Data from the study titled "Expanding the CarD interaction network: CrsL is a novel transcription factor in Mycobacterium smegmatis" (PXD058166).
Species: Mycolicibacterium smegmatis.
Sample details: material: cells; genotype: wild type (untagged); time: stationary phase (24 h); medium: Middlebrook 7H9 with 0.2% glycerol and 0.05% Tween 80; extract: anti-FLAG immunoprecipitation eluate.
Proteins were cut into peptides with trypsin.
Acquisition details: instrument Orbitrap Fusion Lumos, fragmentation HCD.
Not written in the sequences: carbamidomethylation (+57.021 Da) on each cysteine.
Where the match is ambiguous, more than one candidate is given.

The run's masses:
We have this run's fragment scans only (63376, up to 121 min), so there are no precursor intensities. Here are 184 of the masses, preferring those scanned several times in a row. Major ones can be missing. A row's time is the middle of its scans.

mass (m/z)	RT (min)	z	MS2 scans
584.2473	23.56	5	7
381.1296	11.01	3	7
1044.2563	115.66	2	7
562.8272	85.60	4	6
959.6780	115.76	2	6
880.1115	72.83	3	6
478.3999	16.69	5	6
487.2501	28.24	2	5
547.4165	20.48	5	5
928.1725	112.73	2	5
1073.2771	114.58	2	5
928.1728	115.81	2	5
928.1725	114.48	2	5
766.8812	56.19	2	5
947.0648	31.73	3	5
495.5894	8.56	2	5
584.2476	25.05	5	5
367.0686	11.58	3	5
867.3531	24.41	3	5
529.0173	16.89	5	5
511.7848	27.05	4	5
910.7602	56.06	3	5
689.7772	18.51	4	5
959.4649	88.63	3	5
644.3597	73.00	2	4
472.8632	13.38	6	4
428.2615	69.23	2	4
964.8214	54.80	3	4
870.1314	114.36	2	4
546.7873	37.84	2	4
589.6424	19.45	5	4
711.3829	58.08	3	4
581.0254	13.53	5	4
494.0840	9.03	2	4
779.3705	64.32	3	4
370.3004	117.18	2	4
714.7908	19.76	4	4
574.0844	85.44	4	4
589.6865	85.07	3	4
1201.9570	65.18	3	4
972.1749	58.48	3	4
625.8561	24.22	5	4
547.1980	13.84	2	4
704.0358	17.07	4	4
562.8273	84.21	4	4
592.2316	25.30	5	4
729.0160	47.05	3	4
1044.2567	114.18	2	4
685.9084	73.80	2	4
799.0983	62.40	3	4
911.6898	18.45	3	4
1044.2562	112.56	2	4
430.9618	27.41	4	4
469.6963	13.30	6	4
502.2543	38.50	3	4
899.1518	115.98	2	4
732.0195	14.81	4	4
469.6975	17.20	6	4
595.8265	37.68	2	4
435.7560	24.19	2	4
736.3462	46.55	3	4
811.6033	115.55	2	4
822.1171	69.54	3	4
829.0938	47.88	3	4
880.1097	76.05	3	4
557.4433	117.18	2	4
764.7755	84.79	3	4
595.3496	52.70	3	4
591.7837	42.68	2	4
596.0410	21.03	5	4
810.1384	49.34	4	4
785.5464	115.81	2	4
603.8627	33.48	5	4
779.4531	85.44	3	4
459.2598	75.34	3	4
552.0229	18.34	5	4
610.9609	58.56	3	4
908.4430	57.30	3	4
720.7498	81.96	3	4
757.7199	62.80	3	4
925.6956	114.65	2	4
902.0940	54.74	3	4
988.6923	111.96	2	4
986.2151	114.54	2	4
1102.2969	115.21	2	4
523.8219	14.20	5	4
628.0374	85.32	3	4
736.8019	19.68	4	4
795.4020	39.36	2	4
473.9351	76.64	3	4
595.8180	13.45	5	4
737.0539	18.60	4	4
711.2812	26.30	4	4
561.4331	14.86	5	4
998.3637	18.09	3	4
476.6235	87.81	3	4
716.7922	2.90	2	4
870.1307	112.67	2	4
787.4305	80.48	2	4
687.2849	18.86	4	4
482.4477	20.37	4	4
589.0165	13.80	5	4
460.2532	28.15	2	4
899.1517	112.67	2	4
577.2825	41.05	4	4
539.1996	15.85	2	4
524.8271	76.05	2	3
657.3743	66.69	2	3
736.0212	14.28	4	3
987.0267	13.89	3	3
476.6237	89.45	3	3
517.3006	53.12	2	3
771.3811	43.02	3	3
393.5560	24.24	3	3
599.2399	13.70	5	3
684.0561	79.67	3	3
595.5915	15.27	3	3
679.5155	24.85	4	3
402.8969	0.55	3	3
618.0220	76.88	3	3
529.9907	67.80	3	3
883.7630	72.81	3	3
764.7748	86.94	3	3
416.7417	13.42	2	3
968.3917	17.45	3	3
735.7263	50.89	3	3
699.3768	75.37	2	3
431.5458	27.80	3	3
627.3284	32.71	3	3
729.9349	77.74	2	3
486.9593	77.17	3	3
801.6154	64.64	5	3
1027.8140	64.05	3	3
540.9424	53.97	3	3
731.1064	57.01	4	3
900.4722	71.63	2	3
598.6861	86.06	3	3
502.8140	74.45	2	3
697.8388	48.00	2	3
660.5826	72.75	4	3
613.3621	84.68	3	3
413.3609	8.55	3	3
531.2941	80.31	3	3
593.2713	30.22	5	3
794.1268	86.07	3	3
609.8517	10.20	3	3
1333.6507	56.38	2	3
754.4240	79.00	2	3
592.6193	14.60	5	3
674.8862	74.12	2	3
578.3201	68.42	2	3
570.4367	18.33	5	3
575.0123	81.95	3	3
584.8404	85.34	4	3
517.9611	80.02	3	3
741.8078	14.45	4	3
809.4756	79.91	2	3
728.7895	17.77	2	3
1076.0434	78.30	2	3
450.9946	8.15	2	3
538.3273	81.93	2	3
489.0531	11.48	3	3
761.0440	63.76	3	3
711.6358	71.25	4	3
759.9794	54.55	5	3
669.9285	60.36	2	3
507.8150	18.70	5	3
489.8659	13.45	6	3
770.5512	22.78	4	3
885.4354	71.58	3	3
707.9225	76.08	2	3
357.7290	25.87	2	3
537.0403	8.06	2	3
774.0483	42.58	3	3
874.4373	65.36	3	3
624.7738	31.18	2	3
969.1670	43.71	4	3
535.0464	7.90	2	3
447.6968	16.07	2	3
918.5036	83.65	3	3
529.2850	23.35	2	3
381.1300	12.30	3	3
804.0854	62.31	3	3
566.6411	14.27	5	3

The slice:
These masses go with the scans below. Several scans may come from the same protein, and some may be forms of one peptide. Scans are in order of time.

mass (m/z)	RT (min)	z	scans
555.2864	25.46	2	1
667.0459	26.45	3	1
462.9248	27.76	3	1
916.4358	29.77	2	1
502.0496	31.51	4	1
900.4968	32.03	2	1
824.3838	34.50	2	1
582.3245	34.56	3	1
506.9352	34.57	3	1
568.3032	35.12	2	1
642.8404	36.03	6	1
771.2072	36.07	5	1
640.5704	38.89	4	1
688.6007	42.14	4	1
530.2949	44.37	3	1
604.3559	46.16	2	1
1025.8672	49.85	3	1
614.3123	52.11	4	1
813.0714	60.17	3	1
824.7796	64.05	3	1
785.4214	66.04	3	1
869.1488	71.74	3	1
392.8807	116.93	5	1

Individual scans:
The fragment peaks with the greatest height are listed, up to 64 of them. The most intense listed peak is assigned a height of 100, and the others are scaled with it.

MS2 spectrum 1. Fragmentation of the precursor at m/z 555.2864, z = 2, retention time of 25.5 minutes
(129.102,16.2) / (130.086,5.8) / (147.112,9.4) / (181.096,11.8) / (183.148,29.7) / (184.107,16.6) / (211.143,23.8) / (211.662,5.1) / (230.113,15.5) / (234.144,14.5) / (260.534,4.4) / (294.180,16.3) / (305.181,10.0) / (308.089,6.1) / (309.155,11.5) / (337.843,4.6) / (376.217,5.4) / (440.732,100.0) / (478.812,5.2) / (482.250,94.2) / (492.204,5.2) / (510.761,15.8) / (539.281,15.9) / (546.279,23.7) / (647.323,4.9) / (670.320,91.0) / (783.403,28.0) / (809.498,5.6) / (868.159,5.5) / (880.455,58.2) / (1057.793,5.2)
Likeliest peptide: AGTPIMYAASK, probability 99%
From: 3-alpha-hydroxysteroid dehydrogenase (MSMEG_3704, A0QYL7)
Annotation: y1-H2O (129.102); y1-NH3 (130.086); y1 (147.112); int(PI-CO) (183.148); int(PI) (211.143); b3 (230.113); y2 (234.144); y3 (305.181); b4-H2O (309.155); y4 (376.217); y8^2 (440.732); y9-H2O^2 (482.250); y10-H2O^2 (510.761); y5 (539.281); p-H2O^2 (546.279); int(PIMYAA) (647.323); y6 (670.320); y7 (783.403); y8 (880.455)

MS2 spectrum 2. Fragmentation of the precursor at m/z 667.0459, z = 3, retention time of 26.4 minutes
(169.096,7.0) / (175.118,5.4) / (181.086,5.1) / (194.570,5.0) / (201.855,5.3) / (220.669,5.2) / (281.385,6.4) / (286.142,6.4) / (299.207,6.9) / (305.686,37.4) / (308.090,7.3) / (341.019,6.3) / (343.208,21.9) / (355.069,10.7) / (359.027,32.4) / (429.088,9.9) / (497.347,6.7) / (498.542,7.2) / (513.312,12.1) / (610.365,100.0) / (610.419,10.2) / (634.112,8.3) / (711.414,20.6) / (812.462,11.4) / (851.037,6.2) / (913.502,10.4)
Likeliest peptide: AKVVVLSSNSTTTTPAVPAR, probability 99%
From: 3-alpha-hydroxysteroid dehydrogenase (MSMEG_3704, A0QYL7)
Annotation: int(PA) (169.096); y1 (175.118); b3 (299.207); y6^2 (305.686); y3 (343.208); b5 (497.347); y5 (513.312); y6 (610.365); y7 (711.414); y8 (812.462); y9 (913.502)

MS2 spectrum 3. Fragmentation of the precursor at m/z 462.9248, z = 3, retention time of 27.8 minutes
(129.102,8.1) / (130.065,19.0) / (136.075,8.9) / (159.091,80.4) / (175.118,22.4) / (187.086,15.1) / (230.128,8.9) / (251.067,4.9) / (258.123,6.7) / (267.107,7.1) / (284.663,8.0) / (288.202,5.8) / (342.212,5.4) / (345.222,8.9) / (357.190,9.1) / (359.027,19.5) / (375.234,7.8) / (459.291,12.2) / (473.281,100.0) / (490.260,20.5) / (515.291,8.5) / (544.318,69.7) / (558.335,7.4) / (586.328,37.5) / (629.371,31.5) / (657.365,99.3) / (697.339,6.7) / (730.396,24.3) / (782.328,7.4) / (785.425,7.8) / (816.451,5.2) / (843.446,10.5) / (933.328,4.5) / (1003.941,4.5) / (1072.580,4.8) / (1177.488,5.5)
Likeliest peptide: RTAVSAAWAGAGIR, probability 99%
From: 3-alpha-hydroxysteroid dehydrogenase (MSMEG_3704, A0QYL7)
Annotation: immonium W (159.091); y1 (175.118); int(AW-CO) (230.128); int(AW) (258.123); b6-H2O^2 (284.663); y2 (288.202); y3 (345.222); y7-NH3^2 (357.190); y5 (473.281); b5 (515.291); y6 (544.318); a6 (558.335); b6 (586.328); a7 (629.371); b7 (657.365); y7 (730.396); b8 (843.446)

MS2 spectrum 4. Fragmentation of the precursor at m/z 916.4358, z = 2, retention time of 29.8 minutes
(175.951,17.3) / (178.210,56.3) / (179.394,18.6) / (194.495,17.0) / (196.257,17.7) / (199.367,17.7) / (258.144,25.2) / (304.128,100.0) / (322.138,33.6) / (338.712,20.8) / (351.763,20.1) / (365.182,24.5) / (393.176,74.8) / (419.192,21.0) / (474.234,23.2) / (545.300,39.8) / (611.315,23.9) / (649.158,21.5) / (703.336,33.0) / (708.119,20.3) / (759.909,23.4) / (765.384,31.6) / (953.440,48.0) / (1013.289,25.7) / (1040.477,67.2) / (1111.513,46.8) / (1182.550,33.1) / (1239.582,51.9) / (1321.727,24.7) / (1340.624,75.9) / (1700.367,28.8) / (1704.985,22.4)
Likeliest peptide: GTYAVTGAASGMGYQAAQK, probability 99%
From: 3-alpha-hydroxysteroid dehydrogenase (MSMEG_3704, A0QYL7)
Annotation: y2-NH3 (258.144); b3-H2O (304.128); b3 (322.138); a4 (365.182); b4 (393.176); b5-H2O (474.234); y5 (545.300); b8-H2O (703.336); y7 (765.384); y9 (953.440); y10 (1040.477); y11 (1111.513); y12 (1182.550); y13 (1239.582); y14 (1340.624)

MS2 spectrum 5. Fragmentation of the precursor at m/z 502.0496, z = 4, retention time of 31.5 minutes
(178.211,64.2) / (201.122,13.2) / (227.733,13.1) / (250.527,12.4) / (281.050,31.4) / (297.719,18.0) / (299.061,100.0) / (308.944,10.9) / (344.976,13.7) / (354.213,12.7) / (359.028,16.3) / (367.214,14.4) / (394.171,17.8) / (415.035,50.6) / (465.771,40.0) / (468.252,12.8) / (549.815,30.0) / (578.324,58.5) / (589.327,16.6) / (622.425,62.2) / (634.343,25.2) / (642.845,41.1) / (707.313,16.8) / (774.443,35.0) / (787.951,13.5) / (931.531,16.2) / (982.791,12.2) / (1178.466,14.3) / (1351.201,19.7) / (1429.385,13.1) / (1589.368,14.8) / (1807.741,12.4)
Likeliest peptide: LGKPLLVEGPAGVGKTELAR, probability 90%
From: ATPase associated with various cellular activities (MSMEG_4583, A0R114)
Annotation: y9^2 (465.771); y11^2 (549.815); y12^2 (578.324); y5 (589.327); b6 (622.425); y13^2 (642.845); y7 (774.443)

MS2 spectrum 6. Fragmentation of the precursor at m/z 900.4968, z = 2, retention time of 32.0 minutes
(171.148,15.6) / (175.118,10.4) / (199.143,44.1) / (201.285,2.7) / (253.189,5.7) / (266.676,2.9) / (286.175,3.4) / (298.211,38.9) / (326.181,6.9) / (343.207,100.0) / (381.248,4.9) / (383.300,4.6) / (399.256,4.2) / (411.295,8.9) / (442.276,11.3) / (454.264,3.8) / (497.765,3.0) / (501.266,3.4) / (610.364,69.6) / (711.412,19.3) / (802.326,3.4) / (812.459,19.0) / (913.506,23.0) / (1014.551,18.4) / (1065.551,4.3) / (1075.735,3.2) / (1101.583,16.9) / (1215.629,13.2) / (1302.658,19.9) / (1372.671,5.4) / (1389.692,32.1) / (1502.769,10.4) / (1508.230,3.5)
Relative to scan 2, the neutral mass is about 199.14 Da lighter. The peaks in common include scan 2's y1, y3, y6, y7, y8 and y9. Shifted by that mass: scan 2's b5 to 298.211 (b3 here).
Likeliest peptide: VVVLSSNSTTTTPAVPAR, probability 99%
From: 3-alpha-hydroxysteroid dehydrogenase (MSMEG_3704, A0QYL7)
Annotation: a2 (171.148); y1 (175.118); b2 (199.143); b3 (298.211); y3-NH3 (326.181); y3 (343.207); a4 (383.300); int(VVLS) (399.256); b4 (411.295); y4 (442.276); y6 (610.364); y7 (711.412); y8 (812.459); y9 (913.506); y10 (1014.551); y11 (1101.583); y12 (1215.629); y13 (1302.658); y14-NH3 (1372.671); y14 (1389.692); y15 (1502.769)

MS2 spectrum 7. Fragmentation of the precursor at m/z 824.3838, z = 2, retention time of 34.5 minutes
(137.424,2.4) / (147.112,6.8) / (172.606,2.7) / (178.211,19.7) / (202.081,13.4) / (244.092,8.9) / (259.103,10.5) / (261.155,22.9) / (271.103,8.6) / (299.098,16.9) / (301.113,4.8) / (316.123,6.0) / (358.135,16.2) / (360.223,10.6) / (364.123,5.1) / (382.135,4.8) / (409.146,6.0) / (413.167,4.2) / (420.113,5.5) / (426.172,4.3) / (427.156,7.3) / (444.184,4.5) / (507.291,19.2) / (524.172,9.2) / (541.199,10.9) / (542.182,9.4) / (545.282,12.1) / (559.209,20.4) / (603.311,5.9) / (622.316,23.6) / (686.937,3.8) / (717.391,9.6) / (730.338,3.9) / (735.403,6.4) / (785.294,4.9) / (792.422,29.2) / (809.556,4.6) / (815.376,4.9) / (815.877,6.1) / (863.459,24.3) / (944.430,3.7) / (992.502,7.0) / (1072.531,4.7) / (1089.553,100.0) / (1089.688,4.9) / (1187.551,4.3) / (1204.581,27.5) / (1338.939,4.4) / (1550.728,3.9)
Likeliest peptide: SNGGQDPEAGIDFVNK, probability 99%
From: Sulfate-binding protein (MSMEG_4533, A0R0W7)
Annotation: y1 (147.112); b2 (202.081); int(QD) (244.092); b3 (259.103); y2 (261.155); b4-NH3 (299.098); int(GQD) (301.113); b4 (316.123); int(GGQD) (358.135); y3 (360.223); int(DPEA) (413.167); b5-H2O (426.172); b5-NH3 (427.156); b5 (444.184); y4 (507.291); b6-H2O (541.199); b6-NH3 (542.182); y10^2 (545.282); b6 (559.209); y5 (622.316); y6-H2O (717.391); y6 (735.403); y7 (792.422); p-H2O^2 (815.376); p-H2O^2 iso1 (815.877); y8 (863.459); y9 (992.502); y10-NH3 (1072.531); y10 (1089.553); y11-NH3 (1187.551); y11 (1204.581)

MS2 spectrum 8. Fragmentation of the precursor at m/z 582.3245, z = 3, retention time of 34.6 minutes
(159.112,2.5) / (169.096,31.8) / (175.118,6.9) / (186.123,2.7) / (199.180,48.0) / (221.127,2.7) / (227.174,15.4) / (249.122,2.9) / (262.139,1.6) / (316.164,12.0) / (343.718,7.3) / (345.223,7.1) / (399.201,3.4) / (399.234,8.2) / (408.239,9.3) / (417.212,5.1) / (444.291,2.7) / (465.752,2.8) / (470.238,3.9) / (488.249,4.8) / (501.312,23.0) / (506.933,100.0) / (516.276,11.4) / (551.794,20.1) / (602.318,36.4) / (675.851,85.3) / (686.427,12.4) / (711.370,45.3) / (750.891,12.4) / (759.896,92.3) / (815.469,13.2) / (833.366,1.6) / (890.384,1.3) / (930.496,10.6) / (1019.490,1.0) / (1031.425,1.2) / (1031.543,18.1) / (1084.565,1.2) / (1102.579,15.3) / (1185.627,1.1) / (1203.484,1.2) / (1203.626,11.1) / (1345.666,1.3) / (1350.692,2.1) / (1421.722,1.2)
Likeliest peptide: IIPAFTATDEGKGVAVR, probability 99%
From: Sulfate-binding protein (MSMEG_4533, A0R0W7)
Annotation: int(PA) (169.096); y1 (175.118); int(GK) (186.123); a2 (199.180); int(FT-CO) (221.127); b2 (227.174); int(FT) (249.122); int(PAF) (316.164); y7^2 (343.718); y3 (345.223); y8-H2O^2 (399.234); y8^2 (408.239); int(PAFT) (417.212); y4 (444.291); y9^2 (465.752); int(PAFTA) (488.249); y5 (501.312); y15^3 (506.933); y10^2 (516.276); y11^2 (551.794); y12^2 (602.318); y13^2 (675.851); y7 (686.427); y14^2 (711.370); y15-H2O^2 (750.891); y15^2 (759.896); b8 (815.469); b9 (930.496); y10 (1031.543); y11-H2O (1084.565); y11 (1102.579); y12-H2O (1185.627); y12 (1203.626); y13 (1350.692); y14 (1421.722)

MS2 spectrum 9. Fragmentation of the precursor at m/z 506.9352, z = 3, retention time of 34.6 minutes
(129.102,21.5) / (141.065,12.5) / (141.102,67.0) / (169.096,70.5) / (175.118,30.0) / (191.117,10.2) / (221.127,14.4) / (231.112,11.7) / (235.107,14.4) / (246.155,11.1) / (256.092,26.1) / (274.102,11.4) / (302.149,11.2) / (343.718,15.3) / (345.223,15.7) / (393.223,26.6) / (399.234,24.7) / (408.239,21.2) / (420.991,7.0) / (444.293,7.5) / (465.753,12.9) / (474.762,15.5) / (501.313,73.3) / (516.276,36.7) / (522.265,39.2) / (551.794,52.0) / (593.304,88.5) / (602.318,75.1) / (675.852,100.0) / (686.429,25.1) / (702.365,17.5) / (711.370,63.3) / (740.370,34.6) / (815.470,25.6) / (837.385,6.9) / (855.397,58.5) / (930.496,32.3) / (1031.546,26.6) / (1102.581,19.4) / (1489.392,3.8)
Against scan 8, the neutral mass is about 226.17 Da lighter. The peaks in common include that scan's y9^2, y10, y10^2, y11, y11^2, y12^2, y13^2 and y14^2.
Likeliest peptide: PAFTATDEGKGVAVR, probability 99%
From: Sulfate-binding protein (MSMEG_4533, A0R0W7)
Annotation: a2 (141.102); b2 (169.096); y1 (175.118); y7^2 (343.718); y3 (345.223); y8-H2O^2 (399.234); y8^2 (408.239); y4 (444.293); y9^2 (465.753); y5 (501.313); y10^2 (516.276); y11^2 (551.794); y12^2 (602.318); y13^2 (675.852); y7 (686.429); y14-H2O^2 (702.365); y14^2 (711.370); y8 (815.470); y9 (930.496); y10 (1031.546); y11 (1102.581)

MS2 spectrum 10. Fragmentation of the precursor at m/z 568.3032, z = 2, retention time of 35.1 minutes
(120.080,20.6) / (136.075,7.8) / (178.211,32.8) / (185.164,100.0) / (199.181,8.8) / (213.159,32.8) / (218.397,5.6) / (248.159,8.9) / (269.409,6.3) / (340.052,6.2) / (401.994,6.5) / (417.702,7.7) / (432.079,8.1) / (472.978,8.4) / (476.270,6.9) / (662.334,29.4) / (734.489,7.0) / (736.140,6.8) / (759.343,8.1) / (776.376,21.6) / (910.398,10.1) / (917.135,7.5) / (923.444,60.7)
Likeliest peptide: VLFNGEDITK, probability 99%
From: Urea ABC transporter, ATPase subunit UrtE (MSMEI_2903, I7G125)
Annotation: immonium F (120.080); a2 (185.164); b2 (213.159); y2 (248.159); y4 (476.270); y6 (662.334); y7-NH3 (759.343); y7 (776.376); y8 (923.444)

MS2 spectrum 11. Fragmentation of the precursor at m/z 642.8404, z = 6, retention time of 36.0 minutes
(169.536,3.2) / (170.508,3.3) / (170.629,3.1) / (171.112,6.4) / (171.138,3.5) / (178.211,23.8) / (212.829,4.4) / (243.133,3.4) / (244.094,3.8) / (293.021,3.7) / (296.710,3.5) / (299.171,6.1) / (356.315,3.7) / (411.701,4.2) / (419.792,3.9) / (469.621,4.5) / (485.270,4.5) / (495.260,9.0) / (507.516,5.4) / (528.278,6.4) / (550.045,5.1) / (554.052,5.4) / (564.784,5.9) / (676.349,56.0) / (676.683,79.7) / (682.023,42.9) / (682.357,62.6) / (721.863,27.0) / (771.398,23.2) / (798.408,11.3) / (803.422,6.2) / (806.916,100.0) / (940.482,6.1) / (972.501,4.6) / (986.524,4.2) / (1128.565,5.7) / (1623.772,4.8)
Likeliest peptide: QGKPVEHVNPPQTFKIENPVAVVNTTSHSEAANALK, probability 60%; alternatively another sequence or form, probability 40%
From: Sulfate-binding protein (MSMEG_4533, A0R0W7), if the peptide is right
Annotation: int(VA) (171.112); int(IE) (243.133); int(EN) (244.094); int(NAL) (299.171); int(KIEN) (485.270); b9^2 (495.260); y11^2 (564.784); b18^3 (682.023); b18^3 iso1 (682.357); y14^2 (721.863); y15^2 (771.398); y16-NH3^2 (798.408); y8 (803.422); y16^2 (806.916); y9 (940.482); y11 (1128.565)

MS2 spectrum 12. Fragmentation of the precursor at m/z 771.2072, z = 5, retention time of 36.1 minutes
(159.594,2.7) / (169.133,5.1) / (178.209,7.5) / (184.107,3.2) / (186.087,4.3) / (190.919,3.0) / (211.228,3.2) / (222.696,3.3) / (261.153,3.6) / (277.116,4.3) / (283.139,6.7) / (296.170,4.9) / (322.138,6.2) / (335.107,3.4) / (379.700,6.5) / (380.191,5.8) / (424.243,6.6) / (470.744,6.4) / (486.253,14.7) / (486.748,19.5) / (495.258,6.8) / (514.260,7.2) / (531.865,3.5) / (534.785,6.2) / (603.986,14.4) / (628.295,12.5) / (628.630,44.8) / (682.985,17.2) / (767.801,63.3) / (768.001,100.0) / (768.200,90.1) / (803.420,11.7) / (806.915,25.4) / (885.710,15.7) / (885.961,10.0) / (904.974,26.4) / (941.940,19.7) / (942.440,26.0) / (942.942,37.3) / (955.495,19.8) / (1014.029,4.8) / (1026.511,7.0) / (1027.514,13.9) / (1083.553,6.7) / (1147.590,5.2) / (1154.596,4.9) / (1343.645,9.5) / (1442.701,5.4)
Likeliest peptide: QGKPVEHVNPPQTFKIENPVAVVNTTSHSEAANALK, probability 90%
From: Sulfate-binding protein (MSMEG_4533, A0R0W7)
Annotation: b2 (186.087); b3-H2O (296.170); b7-H2O^2 (379.700); b7-NH3^2 (380.191); y9^2 (470.744); b9-H2O^2 (486.253); b9-NH3^2 (486.748); b9^2 (495.258); y10^2 (514.260); b10-H2O^2 (534.785); p-NH3^5 (767.801); p-NH3^5 iso1 (768.001); p-NH3^5 iso2 (768.200); y8 (803.420); y16^2 (806.915); y18^2 (904.974); b18-NH3^2 (1014.029); y20^2 (1026.511); y10 (1027.514); b21-NH3^2 (1147.590); y13 (1343.645); y14 (1442.701)

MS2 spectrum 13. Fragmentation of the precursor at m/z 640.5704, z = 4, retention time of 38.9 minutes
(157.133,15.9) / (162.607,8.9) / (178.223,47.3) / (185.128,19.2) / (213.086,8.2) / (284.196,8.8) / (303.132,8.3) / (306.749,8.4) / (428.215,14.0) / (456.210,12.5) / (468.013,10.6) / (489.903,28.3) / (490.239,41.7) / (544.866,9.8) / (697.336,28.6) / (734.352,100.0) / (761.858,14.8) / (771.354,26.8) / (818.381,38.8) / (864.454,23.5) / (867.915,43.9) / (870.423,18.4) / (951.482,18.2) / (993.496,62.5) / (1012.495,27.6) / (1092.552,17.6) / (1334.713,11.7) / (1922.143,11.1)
Likeliest peptide: SEVIHGAGIEVPSDGVAAVMGHNGAGK, probability 60%; alternatively another sequence or form, probability 40%
From: Urea ABC transporter, ATPase subunit UrtE (MSMEI_2903, I7G125), if the peptide is right
Annotation: int(PSDGV) (456.210); y16^3 (489.903); y16^3 iso1 (490.239); y16^2 (734.352); y8 (771.354); b9 (864.454); y9 (870.423); b10 (993.496); y11 (1012.495)

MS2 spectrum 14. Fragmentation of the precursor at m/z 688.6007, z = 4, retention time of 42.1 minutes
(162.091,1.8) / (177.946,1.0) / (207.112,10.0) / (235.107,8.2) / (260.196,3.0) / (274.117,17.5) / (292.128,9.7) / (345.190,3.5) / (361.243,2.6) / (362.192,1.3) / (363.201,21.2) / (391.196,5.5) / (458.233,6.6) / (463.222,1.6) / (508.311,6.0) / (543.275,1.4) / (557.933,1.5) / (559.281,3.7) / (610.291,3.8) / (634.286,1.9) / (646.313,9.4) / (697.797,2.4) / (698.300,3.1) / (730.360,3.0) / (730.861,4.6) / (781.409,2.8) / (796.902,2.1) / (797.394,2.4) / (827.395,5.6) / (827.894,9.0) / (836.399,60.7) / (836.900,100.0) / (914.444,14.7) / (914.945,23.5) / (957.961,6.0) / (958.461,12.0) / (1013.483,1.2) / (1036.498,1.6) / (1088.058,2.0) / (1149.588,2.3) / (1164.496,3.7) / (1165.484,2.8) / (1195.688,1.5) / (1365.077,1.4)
Likeliest peptide: EQGHTVIGVDLKEGEVVSDLSTPEGR, probability 60%; alternatively another sequence or form, probability 40%
From: 3-alpha-hydroxysteroid dehydrogenase (MSMEG_3704, A0QYL7), if the peptide is right
Annotation: y4 (458.233); y5 (559.281); b6-H2O (634.286); y6 (646.313); b15^2 (796.902); b10 (1036.498); b21-H2O^2 (1088.058); b11 (1149.588)

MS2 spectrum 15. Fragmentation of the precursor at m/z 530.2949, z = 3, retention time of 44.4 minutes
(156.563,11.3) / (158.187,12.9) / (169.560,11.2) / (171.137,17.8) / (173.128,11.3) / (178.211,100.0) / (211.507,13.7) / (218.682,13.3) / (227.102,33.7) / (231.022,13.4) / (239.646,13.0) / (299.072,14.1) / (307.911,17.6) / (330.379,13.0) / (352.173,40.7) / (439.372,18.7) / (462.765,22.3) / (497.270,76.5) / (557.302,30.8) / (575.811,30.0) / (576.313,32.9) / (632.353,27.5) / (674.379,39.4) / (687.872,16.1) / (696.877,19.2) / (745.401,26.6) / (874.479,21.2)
Likeliest peptide: VPELPEHIASELVR, probability 90%
From: ATPase associated with various cellular activities (MSMEG_4583, A0R114)
Annotation: y8^2 (462.765); y13^3 (497.270); y10^2 (575.811); y10^2 iso1 (576.313); y11^2 (632.353); y6 (674.379); y12-H2O^2 (687.872); y12^2 (696.877); y13^2 (745.401)

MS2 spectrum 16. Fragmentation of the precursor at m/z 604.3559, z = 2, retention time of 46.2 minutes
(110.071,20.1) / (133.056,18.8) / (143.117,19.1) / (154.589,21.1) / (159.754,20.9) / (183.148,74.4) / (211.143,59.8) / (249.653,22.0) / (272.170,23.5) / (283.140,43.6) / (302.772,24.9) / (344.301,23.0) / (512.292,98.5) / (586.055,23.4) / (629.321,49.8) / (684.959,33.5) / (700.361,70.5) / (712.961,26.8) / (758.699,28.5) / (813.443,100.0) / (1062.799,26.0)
Likeliest peptide: LAPILAEVEPR, probability 98%
From: Carboxylic acid reductase (fadD9, I7GER2)
Annotation: int(PI-CO) (183.148); int(PI) (211.143); y2 (272.170); y9^2 (512.292); y5 (629.321); y6 (700.361); y7 (813.443)

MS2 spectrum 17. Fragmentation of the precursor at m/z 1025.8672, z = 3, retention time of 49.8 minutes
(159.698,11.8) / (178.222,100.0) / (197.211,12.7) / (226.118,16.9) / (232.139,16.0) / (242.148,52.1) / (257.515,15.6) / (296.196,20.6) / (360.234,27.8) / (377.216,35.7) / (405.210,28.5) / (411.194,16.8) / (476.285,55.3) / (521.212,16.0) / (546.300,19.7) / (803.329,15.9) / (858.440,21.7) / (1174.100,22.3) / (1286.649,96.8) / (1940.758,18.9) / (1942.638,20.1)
Likeliest peptide: GLAYVPQGQQSFGQLTTAENLQVVADGRK, probability 60%; alternatively another sequence or form, probability 40%
From: Urea ABC transporter, ATPase subunit UrtE (MSMEI_2903, I7G125), if the peptide is right
Annotation: b3 (242.148); y3 (360.234); a4 (377.216); b4 (405.210); int(PQGQ) (411.194); y5 (546.300); y22^2 (1174.100); y24^2 (1286.649)

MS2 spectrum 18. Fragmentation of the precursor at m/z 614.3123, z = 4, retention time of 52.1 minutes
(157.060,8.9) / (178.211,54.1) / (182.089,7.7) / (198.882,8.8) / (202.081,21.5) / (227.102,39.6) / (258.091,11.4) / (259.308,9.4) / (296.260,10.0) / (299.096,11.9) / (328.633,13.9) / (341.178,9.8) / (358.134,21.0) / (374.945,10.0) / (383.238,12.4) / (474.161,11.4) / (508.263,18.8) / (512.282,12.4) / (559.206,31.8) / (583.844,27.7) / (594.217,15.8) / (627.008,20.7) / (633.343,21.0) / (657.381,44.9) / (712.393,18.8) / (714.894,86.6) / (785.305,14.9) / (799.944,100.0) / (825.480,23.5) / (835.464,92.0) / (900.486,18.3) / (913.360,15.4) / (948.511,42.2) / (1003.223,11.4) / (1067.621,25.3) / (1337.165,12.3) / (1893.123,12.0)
Relative to scan 7, the neutral mass is about 806.47 Da heavier. Shared peaks include that scan's b2 and b6. Shifted by that mass, divided by the ion's charge: scan 7's y2 to 1067.621 (y9 here), y10^2 to 948.511 (y17^2 here).
Likeliest peptide: SNGGQDPEAGIDFVNKLVTEHVK, probability 99%
From: Sulfate-binding protein (MSMEG_4533, A0R0W7)
Annotation: b2 (202.081); int(PE) (227.102); b4-NH3 (299.096); int(GGQD) (358.134); y3 (383.238); y4 (512.282); b6 (559.206); y10^2 (583.844); y11^2 (657.381); y6 (712.393); y12^2 (714.894); b8 (785.305); y14^2 (799.944); y7 (825.480); y15^2 (835.464); b10 (913.360); y17^2 (948.511); y9 (1067.621)

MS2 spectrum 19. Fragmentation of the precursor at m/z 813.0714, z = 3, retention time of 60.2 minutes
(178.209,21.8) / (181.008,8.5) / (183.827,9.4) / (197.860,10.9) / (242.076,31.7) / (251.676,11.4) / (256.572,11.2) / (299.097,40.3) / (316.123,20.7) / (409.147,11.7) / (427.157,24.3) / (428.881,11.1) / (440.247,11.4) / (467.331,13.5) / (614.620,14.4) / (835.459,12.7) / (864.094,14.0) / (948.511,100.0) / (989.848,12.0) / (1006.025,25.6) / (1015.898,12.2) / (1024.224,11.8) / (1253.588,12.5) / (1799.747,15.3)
Likeliest peptide: SN[Ammonia-loss]GGQDPEAGIDFVNKLVTEHVK, probability 35%; alternatively another sequence or form, probability 65%
From: Sulfate-binding protein (MSMEG_4533, A0R0W7), if the peptide is right
Annotation: b3 (242.076); b4 (299.097); b5-H2O (409.147); b5 (427.157); y15^2 (835.459); y17^2 (948.511); y18^2 (1006.025)

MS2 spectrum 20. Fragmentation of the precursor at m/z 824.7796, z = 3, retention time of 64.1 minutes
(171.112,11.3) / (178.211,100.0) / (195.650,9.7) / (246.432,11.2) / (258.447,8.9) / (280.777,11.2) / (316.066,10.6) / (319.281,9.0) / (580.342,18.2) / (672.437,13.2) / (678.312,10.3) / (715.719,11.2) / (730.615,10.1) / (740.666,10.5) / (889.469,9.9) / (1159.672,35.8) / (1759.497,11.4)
Likeliest peptide: VAEDWNAGATKGIPFGSVVSLVVR, probability 60%; alternatively another sequence or form, probability 40%
From: Sulfate-binding protein (MSMEG_4533, A0R0W7), if the peptide is right
Annotation: b2 (171.112); y11^2 (580.342); y6 (672.437); y11 (1159.672)

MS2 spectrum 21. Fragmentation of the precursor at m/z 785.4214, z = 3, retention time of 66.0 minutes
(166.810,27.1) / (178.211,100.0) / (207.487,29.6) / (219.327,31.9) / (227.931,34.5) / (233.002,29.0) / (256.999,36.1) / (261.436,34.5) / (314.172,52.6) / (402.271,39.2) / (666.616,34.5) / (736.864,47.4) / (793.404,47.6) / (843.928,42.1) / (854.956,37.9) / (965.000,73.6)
Likeliest peptide: LAEILQTLFTGYGDRPALGYR, probability 60%; alternatively another sequence or form, probability 40%
From: Carboxylic acid reductase (fadD9, I7GER2), if the peptide is right
Annotation: b3 (314.172); y13^2 (736.864); y14^2 (793.404); y15^2 (843.928)

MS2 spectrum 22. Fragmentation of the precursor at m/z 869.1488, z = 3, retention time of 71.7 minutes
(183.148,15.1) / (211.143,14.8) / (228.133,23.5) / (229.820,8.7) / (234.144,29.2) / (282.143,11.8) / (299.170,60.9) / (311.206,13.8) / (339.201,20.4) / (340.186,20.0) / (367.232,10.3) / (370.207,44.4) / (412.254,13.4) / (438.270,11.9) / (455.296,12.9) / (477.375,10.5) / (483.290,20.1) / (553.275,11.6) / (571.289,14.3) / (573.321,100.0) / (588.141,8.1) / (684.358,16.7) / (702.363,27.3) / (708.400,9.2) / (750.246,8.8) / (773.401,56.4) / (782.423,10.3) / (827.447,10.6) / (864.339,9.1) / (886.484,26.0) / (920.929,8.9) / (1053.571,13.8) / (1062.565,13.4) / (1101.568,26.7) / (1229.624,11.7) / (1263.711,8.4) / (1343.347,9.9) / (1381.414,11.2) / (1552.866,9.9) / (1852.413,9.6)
Likeliest peptide: LNALAPGAIMTPLLQSQLAEPLESK, probability 99%
From: 3-alpha-hydroxysteroid dehydrogenase (MSMEG_3704, A0QYL7)
Annotation: int(PL-CO) (183.148); int(PL) (211.143); b2 (228.133); y2 (234.144); b3-NH3 (282.143); b3 (299.170); int(LAPG) (339.201); int(EPL) (340.186); int(NALA) (370.207); b4 (412.254); a5 (455.296); b5 (483.290); int(PGAIMT) (571.289); y5 (573.321); y6-H2O (684.358); y6 (702.363); b8 (708.400); y7 (773.401); y15^2 (827.447); y8 (886.484); b11 (1053.571); y10 (1101.568); y11 (1229.624); b13 (1263.711)

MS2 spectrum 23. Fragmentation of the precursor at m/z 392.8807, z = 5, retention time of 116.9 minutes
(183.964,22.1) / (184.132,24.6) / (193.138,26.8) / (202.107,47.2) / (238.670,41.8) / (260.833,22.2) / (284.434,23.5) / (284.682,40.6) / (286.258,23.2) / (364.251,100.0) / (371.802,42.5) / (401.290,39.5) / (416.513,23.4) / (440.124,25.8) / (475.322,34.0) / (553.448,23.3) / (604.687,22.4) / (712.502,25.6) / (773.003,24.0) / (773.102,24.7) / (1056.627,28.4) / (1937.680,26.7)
Likeliest peptide: none found

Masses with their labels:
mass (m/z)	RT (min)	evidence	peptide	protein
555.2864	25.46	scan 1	AGTPIMYAASK	3-alpha-hydroxysteroid dehydrogenase (A0QYL7)
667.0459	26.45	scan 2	AKVVVLSSNSTTTTPAVPAR	3-alpha-hydroxysteroid dehydrogenase (A0QYL7)
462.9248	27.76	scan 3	RTAVSAAWAGAGIR	3-alpha-hydroxysteroid dehydrogenase (A0QYL7)
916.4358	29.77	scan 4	GTYAVTGAASGMGYQAAQK	3-alpha-hydroxysteroid dehydrogenase (A0QYL7)
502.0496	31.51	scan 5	LGKPLLVEGPAGVGKTELAR	ATPase associated with various cellular activities (A0R114)
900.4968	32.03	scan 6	VVVLSSNSTTTTPAVPAR	3-alpha-hydroxysteroid dehydrogenase (A0QYL7)
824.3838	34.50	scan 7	SNGGQDPEAGIDFVNK	Sulfate-binding protein (A0R0W7)
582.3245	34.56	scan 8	IIPAFTATDEGKGVAVR	Sulfate-binding protein (A0R0W7)
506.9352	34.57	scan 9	PAFTATDEGKGVAVR	Sulfate-binding protein (A0R0W7)
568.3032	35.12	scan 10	VLFNGEDITK	Urea ABC transporter, ATPase subunit UrtE (I7G125)
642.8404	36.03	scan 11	QGKPVEHVNPPQTFKIENPVAVVNTTSHSEAANALK (uncertain)	Sulfate-binding protein (A0R0W7), if the peptide is right
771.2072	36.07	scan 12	QGKPVEHVNPPQTFKIENPVAVVNTTSHSEAANALK	Sulfate-binding protein (A0R0W7)
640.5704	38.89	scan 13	SEVIHGAGIEVPSDGVAAVMGHNGAGK (uncertain)	Urea ABC transporter, ATPase subunit UrtE (I7G125), if the peptide is right
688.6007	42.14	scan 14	EQGHTVIGVDLKEGEVVSDLSTPEGR (uncertain)	3-alpha-hydroxysteroid dehydrogenase (A0QYL7), if the peptide is right
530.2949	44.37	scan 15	VPELPEHIASELVR	ATPase associated with various cellular activities (A0R114)
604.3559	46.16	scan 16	LAPILAEVEPR	fadD9
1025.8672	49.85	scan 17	GLAYVPQGQQSFGQLTTAENLQVVADGRK (uncertain)	Urea ABC transporter, ATPase subunit UrtE (I7G125), if the peptide is right
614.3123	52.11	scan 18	SNGGQDPEAGIDFVNKLVTEHVK	Sulfate-binding protein (A0R0W7)
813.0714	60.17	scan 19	SN[Ammonia-loss]GGQDPEAGIDFVNKLVTEHVK (only a guess)	Sulfate-binding protein (A0R0W7), if the peptide is right
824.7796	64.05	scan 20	VAEDWNAGATKGIPFGSVVSLVVR (uncertain)	Sulfate-binding protein (A0R0W7), if the peptide is right
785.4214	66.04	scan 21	LAEILQTLFTGYGDRPALGYR (uncertain)	fadD9, if the peptide is right
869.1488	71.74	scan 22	LNALAPGAIMTPLLQSQLAEPLESK	3-alpha-hydroxysteroid dehydrogenase (A0QYL7)
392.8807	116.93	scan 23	no label	-

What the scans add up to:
- Scans 1, 2, 3, 4, 6 and 22: 6 peptides of 3-alpha-hydroxysteroid dehydrogenase (MSMEG_3704, A0QYL7). These scans cover residues 19-37, 126-145, 168-178 and 187-225 of its 300 residues. Scan 14 may belong here too.
- Scans 5 and 15: 2 peptides of ATPase associated with various cellular activities (MSMEG_4583, A0R114). These scans cover residues 42-61 and 222-235 of its 298 residues.
- Scans 7, 8, 9, 12 and 18: 5 peptides of Sulfate-binding protein (MSMEG_4533, A0R0W7). These scans cover residues 66-82, 187-209 and 243-278 of its 349 residues. Scans 11, 19 and 20 may belong here too.